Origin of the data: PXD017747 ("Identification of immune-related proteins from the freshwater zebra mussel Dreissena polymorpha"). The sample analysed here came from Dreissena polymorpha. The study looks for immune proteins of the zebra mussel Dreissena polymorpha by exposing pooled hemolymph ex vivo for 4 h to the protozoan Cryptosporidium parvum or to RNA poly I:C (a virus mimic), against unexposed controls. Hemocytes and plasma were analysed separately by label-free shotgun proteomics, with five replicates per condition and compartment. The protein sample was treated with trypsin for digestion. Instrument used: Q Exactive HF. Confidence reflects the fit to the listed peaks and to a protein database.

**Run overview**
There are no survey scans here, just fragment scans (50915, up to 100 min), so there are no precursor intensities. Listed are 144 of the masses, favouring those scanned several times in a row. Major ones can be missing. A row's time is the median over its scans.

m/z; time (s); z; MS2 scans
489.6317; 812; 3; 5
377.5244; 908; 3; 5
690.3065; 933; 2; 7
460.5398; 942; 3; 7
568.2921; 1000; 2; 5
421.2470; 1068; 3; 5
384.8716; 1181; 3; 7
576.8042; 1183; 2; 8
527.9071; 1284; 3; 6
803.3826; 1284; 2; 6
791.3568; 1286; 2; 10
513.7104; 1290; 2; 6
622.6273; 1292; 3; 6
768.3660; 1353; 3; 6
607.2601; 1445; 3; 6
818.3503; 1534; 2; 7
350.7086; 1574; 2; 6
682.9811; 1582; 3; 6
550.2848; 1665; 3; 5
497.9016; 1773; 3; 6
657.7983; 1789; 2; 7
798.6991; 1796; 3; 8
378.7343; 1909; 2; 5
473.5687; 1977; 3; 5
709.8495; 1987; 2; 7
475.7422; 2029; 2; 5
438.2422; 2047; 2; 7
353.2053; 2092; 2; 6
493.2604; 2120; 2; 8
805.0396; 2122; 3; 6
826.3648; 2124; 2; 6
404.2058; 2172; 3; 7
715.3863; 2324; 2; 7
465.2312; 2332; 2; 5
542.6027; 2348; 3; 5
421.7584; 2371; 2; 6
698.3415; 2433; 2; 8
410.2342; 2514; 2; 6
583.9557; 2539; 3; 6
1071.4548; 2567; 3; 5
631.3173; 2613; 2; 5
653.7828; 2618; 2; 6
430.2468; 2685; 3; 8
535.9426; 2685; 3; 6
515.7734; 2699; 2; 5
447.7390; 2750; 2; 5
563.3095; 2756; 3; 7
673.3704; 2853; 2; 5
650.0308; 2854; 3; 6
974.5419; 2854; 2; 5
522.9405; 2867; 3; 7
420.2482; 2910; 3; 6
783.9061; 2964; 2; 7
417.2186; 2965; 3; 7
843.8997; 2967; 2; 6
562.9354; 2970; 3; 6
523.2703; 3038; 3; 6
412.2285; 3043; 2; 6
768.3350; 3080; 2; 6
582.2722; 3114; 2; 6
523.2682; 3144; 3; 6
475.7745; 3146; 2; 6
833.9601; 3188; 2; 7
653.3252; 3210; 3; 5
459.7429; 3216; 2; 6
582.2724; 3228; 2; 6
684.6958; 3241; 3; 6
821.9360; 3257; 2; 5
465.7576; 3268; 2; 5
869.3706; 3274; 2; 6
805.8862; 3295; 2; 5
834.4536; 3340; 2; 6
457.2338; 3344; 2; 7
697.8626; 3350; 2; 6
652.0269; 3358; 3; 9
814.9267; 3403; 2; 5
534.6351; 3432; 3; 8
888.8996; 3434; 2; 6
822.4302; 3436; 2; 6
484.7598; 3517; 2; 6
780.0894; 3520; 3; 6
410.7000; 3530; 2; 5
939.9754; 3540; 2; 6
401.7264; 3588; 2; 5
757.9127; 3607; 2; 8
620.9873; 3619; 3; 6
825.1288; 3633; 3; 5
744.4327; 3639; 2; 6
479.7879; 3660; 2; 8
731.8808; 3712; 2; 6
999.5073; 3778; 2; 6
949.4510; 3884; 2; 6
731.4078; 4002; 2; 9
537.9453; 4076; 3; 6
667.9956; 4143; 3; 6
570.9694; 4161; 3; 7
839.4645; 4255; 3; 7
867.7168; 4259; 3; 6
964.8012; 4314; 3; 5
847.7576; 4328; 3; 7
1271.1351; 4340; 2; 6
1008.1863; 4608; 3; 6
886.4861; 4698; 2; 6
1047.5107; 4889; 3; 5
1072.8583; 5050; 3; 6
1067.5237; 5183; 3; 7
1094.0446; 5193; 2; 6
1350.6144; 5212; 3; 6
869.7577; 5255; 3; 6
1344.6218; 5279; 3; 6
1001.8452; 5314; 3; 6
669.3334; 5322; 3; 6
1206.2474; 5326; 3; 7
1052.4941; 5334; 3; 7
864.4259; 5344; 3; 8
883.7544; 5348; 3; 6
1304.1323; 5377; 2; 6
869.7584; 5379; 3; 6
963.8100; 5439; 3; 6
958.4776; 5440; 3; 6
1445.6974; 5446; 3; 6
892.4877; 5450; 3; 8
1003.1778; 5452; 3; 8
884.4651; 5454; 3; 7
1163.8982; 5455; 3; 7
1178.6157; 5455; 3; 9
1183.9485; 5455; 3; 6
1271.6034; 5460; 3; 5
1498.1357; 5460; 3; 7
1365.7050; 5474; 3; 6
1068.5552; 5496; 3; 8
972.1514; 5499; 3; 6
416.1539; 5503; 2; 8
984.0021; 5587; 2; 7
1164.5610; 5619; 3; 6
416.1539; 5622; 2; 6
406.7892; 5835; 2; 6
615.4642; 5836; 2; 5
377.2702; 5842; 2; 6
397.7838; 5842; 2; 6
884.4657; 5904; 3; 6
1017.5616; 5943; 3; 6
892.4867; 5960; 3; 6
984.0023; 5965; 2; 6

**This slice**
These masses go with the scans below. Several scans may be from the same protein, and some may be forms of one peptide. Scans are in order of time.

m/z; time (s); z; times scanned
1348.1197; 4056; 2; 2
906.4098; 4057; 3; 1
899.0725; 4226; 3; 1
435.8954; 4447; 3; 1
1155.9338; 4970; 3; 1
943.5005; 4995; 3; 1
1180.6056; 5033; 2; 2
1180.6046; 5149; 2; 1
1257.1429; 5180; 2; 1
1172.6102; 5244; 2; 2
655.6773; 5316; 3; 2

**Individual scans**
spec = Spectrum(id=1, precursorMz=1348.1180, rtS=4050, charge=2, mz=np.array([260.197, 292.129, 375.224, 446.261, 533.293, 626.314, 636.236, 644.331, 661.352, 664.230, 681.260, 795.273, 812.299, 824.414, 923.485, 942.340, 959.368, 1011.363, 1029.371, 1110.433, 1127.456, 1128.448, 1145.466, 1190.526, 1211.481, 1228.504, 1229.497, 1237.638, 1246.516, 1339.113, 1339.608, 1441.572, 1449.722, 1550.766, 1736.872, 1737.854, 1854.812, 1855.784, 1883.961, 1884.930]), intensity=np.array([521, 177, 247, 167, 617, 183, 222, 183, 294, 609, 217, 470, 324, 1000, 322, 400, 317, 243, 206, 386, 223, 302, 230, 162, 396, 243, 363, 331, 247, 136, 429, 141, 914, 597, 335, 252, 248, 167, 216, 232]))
Assignment: QDGGGEHMFSVTPDNSLVYQSADLK
Confidence in the match: high
Ion assignments: y2 260.197 | int. YQ 292.129 | y3 375.224 | y4 446.261 | y5 533.293 | int. PDNSLV 626.314 | y6-NH3 644.331 | y6 661.352 | b7-NH3 664.230 | b7 681.260 | b8-NH3 795.273 | b8 812.299 | y7 824.414 | y8 923.485 | b9-NH3 942.340 | b9 959.368 | b10-NH3 1029.371 | b11-H2O 1127.456 | b11-NH3 1128.448 | b11 1145.466 | b12-H2O 1228.504 | b12-NH3 1229.497 | y11 1237.638 | b12 1246.516 | p-H2O(2+) 1339.113 | p-NH3(2+) 1339.608 | b14-NH3 1441.572 | y13 1449.722 | y14 1550.766 | y16 1736.872 | b18-NH3 1854.812

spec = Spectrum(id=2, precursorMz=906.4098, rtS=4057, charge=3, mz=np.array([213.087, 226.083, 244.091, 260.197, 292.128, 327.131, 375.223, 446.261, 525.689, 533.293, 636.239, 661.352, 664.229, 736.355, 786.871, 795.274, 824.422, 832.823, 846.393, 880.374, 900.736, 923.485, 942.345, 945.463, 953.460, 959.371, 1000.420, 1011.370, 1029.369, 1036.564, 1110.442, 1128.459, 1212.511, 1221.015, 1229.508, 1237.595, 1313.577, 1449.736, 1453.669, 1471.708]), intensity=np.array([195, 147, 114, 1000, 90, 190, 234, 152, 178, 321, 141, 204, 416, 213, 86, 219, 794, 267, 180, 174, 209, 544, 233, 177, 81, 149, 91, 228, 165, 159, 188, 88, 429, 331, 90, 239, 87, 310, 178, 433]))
Against scan 1, the neutral mass is about 21.99 Da heavier. Shared peaks include scan 1's b9, y2, y3, y4, y5, y6, y7 and y8. Moved by the same mass: that scan's y13 to 1471.708.
Assignment: QDGGGEHMFSVTPDNSLVYQSADLK and a sodium ion in place of a proton (+21.982 Da), position not fixed by the fragments
Confidence in the match: fairly high
Ion assignments: b2-H2O 226.083 | b2 244.091 | y2 260.197 | int. YQ 292.128 | y3 375.223 | y4 446.261 | y5 533.293 | y6 661.352 | b7-NH3 664.229 | y13(2+) 736.355 | y14(2+) 786.871 | b8-NH3 795.274 | y7 824.422 | b16-NH3(2+) 832.823 | p-NH3(3+) 900.736 | y8 923.485 | b9-NH3 942.345 | y17(2+) 953.460 | b9 959.371 | b10-NH3 1029.369 | y9 1036.564 | b11-NH3 1128.459 | b23-NH3(2+) 1221.015 | b23(2+) 1229.508 | y13-H2O 1453.669 | y13 1471.708

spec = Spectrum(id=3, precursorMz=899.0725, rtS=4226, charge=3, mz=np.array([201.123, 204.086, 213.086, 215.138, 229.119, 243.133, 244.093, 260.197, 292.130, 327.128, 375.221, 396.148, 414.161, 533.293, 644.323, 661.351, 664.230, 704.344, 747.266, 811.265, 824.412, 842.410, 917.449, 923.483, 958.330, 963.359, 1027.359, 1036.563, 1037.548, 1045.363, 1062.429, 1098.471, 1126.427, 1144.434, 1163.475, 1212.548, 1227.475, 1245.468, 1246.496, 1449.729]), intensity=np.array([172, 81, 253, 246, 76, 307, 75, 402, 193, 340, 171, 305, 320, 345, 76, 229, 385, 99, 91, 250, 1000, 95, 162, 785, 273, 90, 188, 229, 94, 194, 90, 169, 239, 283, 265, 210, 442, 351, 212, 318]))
Same neutral mass as scan 1, at another charge, but 3 min later. Recurring here: scan 1's y2, y3, y5, y6, y7, y8 and y13.
Assignment: QDGGGEHMFSVTPDNSLVYQSADLK
Confidence in the match: fairly high
Ion assignments: int. VT 201.123 | int. PD 213.086 | int. DL 229.119 | b2 244.093 | y2 260.197 | int. YQ 292.130 | int. PDN 327.128 | y3 375.221 | int. PDNS 414.161 | y5 533.293 | y6-NH3 644.323 | y6 661.351 | b7-NH3 664.230 | y7 824.412 | y8 923.483 | y9 1036.563 | y13 1449.729

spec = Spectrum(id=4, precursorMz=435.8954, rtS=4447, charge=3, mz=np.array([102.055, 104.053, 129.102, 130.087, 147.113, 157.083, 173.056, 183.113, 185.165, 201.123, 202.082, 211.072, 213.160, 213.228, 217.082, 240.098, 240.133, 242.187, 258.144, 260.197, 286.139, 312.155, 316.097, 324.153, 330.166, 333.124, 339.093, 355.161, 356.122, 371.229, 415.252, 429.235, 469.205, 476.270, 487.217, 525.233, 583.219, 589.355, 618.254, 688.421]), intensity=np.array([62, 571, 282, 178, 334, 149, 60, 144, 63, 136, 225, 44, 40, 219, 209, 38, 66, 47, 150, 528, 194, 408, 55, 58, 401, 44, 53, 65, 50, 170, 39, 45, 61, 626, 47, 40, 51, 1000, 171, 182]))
Assignment: DGISNMVISEIK
Confidence in the match: high
Ion assignments: immonium E 102.055 | immonium M 104.053 | y1-H2O 129.102 | y1-NH3 130.087 | y1 147.113 | b2 173.056 | int. IS-H2O 183.113 | int. VI-CO 185.165 | int. IS 201.123 | int. SN 202.082 | int. VI 213.160 | int. SE 217.082 | y2-H2O 242.187 | a3 258.144 | y2 260.197 | b3 286.139 | int. ISE-H2O 312.155 | int. ISE 330.166 | int. SNM 333.124 | b4-H2O 355.161 | y3-H2O 371.229 | int. VISE 429.235 | b5-H2O 469.205 | y4 476.270 | b5 487.217 | y5 589.355 | b6 618.254 | y6 688.421

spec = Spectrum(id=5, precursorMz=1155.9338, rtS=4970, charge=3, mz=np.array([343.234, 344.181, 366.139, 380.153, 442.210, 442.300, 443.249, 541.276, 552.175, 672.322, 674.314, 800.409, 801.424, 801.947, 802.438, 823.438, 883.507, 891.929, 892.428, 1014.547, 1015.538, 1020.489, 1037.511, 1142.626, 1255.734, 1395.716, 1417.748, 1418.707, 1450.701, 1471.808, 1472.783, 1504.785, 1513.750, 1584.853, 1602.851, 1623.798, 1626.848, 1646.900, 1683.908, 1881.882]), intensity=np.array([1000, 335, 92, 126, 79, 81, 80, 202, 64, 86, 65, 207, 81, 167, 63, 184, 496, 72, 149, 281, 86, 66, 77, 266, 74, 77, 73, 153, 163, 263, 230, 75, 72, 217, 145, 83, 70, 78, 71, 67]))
Assignment: TLEVC[Carbamidomethyl]ASYLKDGISNMVISEIKMPTGWVPVK
Confidence in the match: fairly high
Ion assignments: y3 343.234 | b3 344.181 | int. PTGW 442.210 | y4 442.300 | b4 443.249 | int. PTGWV 541.276 | b6 674.314 | y8 883.507 | b16(2+) 891.929 | b16(2+) M+1 892.428 | y9 1014.547 | b9 1037.511 | y10 1142.626 | y11 1255.734 | b13 1450.701 | y13 1471.808 | y14 1584.853 | b17 1881.882

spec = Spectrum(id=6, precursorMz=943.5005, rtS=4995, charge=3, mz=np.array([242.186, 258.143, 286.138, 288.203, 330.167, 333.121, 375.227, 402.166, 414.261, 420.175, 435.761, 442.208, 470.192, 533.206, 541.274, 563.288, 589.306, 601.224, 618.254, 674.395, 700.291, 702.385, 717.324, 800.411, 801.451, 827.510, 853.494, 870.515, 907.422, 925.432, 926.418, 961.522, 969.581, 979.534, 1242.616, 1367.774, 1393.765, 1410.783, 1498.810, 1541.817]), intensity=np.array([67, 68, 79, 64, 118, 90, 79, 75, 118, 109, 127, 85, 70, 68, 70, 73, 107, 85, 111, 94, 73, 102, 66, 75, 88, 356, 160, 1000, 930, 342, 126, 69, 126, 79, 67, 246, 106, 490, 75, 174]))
Assignment: DGISNMVISEIKMPTGWVPVK[Carbamyl]QSLR
Confidence in the match: low
Ion assignments: int. IK 242.186 | a3 258.143 | b3 286.138 | y2 288.203 | int. ISE 330.167 | int. SNM 333.121 | y7(2+) 435.761 | int. PTGW 442.208 | b5-NH3 470.192 | int. PTGWV 541.274 | b6-NH3 601.224 | b6 618.254 | y5 674.395 | b7-NH3 700.291 | b7 717.324 | y7-NH3 853.494 | y7 870.515 | y8 969.581 | y12-NH3 1393.765 | y12 1410.783 | y13 1541.817

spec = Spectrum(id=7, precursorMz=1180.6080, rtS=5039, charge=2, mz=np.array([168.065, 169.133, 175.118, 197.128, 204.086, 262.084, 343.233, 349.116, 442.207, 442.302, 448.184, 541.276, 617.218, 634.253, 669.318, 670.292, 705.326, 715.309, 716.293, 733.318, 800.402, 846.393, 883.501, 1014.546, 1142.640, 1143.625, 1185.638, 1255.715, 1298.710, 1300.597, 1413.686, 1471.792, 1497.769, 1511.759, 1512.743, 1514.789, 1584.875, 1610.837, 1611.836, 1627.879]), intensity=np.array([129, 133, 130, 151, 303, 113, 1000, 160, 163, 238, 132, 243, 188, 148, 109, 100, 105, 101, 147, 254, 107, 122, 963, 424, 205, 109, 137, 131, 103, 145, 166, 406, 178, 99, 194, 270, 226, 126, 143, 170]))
Assignment: DGISNM[Oxidation]VISEIK[Carbamyl]MPTGWVPVK
Confidence in the match: low
Ion assignments: int. VP-CO 169.133 | int. VP 197.128 | int. NM[Oxidation] 262.084 | y3 343.233 | int. SNM[Oxidation] 349.116 | int. PTGW 442.207 | y4 442.302 | int. SNM[Oxidation]V 448.184 | int. PTGWV 541.276 | b6-NH3 617.218 | b6 634.253 | b7-CH4SO 669.318 | a7 705.326 | b7-H2O 715.309 | b7-NH3 716.293 | b7 733.318 | b8 846.393 | y8 883.501 | y9 1014.546 | y10 1185.638 | y11 1298.710 | y13-NH3 1497.769 | y13 1514.789 | y14-NH3 1610.837 | y14-NH3 M+1 1611.836 | y14 1627.879

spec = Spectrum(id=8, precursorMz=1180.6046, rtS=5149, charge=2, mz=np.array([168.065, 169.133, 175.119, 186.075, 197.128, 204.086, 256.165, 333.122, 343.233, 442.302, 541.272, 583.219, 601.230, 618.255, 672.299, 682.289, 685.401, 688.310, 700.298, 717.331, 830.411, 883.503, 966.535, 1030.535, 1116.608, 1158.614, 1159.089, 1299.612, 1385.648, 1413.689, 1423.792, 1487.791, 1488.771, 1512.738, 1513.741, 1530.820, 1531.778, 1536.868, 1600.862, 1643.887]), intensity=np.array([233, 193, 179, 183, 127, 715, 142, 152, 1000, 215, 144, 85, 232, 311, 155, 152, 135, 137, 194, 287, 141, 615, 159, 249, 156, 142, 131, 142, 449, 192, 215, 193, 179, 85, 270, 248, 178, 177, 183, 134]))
Assignment: DGISNMVISEIK[Carbamyl]M[Oxidation]PTGWVPVK
Confidence in the match: very low
Ion assignments: int. VP-CO 169.133 | int. VP 197.128 | int. SNM 333.122 | y3 343.233 | y4 442.302 | b6-NH3 601.230 | b6 618.255 | y6 685.401 | b7-NH3 700.298 | b7 717.331 | b8 830.411 | y8 883.503 | y9-CH4SO 966.535 | y9 1030.535 | y13 1530.820 | y14 1643.887

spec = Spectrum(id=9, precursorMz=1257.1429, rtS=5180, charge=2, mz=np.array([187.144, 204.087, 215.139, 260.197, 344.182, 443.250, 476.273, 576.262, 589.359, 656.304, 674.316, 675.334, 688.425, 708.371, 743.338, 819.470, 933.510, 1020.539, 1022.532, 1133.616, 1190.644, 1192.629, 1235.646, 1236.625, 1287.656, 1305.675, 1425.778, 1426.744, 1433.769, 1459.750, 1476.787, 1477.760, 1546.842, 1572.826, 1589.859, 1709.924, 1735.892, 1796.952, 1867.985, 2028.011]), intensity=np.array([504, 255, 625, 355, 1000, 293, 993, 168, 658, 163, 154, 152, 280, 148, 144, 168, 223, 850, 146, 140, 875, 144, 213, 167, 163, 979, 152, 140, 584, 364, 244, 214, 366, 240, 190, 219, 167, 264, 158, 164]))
Assignment: no peptide assigned

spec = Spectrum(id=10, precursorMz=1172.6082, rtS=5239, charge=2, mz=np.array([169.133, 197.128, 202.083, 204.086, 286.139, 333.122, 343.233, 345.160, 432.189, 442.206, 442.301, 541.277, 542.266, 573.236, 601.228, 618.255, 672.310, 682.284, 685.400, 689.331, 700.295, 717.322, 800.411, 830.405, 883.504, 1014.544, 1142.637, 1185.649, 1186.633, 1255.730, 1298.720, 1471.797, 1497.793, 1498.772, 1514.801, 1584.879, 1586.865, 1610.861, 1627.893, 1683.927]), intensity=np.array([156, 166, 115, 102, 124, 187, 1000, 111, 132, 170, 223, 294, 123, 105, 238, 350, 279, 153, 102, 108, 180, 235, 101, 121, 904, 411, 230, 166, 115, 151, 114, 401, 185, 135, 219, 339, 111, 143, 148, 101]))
Against scan 4, this peptide measures about 1038.54 Da heavier. Shared peaks include that scan's b3 and b6. Shifted by that mass: scan 4's y1 to 1185.649 (y10 here), y2 to 1298.720 (y11 here), y4 to 1514.801 (y13 here), y5 to 1627.893 (y14 here).
Assignment: DGISNMVISEIK[Carbamyl]MPTGWVPVK
Confidence in the match: fairly high
Ion assignments: int. VP-CO 169.133 | int. VP 197.128 | int. SN 202.083 | b3 286.139 | int. SNM 333.122 | y3 343.233 | int. NMV 345.160 | int. SNMV 432.189 | int. PTGW 442.206 | y4 442.301 | int. PTGWV 541.277 | b6-NH3 601.228 | b6 618.255 | y6 685.400 | a7 689.331 | b7-NH3 700.295 | b7 717.322 | b8 830.405 | y8 883.504 | y9 1014.544 | y10 1185.649 | y11 1298.720 | y13 1514.801 | y14-NH3 1610.861 | y14 1627.893

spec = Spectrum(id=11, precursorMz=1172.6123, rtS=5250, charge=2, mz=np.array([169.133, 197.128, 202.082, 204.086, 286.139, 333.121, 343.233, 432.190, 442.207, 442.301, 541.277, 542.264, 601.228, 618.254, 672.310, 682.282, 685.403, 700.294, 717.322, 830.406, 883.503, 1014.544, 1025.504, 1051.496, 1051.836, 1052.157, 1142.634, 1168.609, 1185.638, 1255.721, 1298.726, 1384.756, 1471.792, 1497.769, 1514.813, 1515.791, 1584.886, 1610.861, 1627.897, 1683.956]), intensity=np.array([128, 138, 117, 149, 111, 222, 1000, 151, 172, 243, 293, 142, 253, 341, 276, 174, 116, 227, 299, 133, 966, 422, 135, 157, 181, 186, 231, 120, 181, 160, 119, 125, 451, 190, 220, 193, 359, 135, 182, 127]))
Same precursor as scan 10 and at about the same time. Recurring here: that scan's y4, y6, y8, y9, y10, y11, y13 and y14.
Assignment: DGISNMVISEIK[Carbamyl]MPTGWVPVK
Confidence in the match: fairly high
Ion assignments: int. VP-CO 169.133 | int. VP 197.128 | int. SN 202.082 | b3 286.139 | int. SNM 333.121 | y3 343.233 | int. SNMV 432.190 | int. PTGW 442.207 | y4 442.301 | int. PTGWV 541.277 | b6-NH3 601.228 | b6 618.254 | y6 685.403 | b7-NH3 700.294 | b7 717.322 | b8 830.406 | y8 883.503 | y9 1014.544 | y10-NH3 1168.609 | y10 1185.638 | y11 1298.726 | y13-NH3 1497.769 | y13 1514.813 | y14-NH3 1610.861 | y14 1627.897

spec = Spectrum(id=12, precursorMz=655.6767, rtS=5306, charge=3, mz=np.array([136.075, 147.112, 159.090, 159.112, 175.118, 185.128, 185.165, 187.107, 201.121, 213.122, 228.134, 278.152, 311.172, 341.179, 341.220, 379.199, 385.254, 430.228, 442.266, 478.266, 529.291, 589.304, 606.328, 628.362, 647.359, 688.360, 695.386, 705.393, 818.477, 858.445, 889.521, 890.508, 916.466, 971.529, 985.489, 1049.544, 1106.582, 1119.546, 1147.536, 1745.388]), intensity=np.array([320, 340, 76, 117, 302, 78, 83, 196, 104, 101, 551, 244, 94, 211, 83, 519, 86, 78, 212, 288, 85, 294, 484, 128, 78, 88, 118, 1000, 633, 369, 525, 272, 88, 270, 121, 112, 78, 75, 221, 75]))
Assignment: KVDVSVSGSGC[Carbamidomethyl]ALVQVTMK
Confidence in the match: high
Ion assignments: y1 147.112 | int. VS-CO 159.112 | int. AL 185.128 | int. VS 187.107 | int. VT 201.121 | b4-NH3(2+) 213.122 | int. VQ 228.134 | y2 278.152 | y3 379.199 | b9(2+) 430.228 | b4 442.266 | y4 478.266 | b5 529.291 | y5-NH3 589.304 | y5 606.328 | b6 628.362 | y6-NH3 688.360 | y6 705.393 | y7 818.477 | y8 889.521 | b10 916.466 | y9 1049.544 | a12 1119.546 | b12 1147.536

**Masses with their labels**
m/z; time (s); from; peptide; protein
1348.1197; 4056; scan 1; QDGGGEHMFSVTPDNSLVYQSADLK; Alpha-2-macroglobulin (A0A9D4K7I7)
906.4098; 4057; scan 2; QDGGGEHMFSVTPDNSLVYQSADLK and a sodium ion in place of a proton (+21.982 Da), position not fixed by the fragments; Alpha-2-macroglobulin (A0A9D4K7I7)
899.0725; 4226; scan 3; QDGGGEHMFSVTPDNSLVYQSADLK; Alpha-2-macroglobulin (A0A9D4K7I7)
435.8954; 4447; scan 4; DGISNMVISEIK; Alpha-2-macroglobulin (A0A9D4K7I7)
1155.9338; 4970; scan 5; TLEVC[Carbamidomethyl]ASYLKDGISNMVISEIKMPTGWVPVK; Alpha-2-macroglobulin (A0A9D4K7I7)
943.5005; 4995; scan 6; DGISNMVISEIKMPTGWVPVK[Carbamyl]QSLR (only a guess); Alpha-2-macroglobulin (A0A9D4K7I7), if the peptide is right
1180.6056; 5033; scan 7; DGISNM[Oxidation]VISEIK[Carbamyl]MPTGWVPVK (only a guess); Alpha-2-macroglobulin (A0A9D4K7I7), if the peptide is right
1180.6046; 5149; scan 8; DGISNMVISEIK[Carbamyl]M[Oxidation]PTGWVPVK (only a guess); Alpha-2-macroglobulin (A0A9D4K7I7), if the peptide is right
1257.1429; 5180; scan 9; not assigned; -
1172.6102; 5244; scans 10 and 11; DGISNMVISEIK[Carbamyl]MPTGWVPVK; Alpha-2-macroglobulin (A0A9D4K7I7)
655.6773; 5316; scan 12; KVDVSVSGSGC[Carbamidomethyl]ALVQVTMK; Alpha-2-macroglobulin (A0A9D4K7I7)

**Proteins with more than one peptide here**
- Scans 1, 2, 3, 4, 5, 10, 11 and 12: 5 peptides of Alpha-2-macroglobulin (DPMN_107739, A0A9D4K7I7). These scans cover residues 1420-1444, 1448-1466 and 1499-1529 of its 1786 residues. Scans 6, 7 and 8 may belong here too.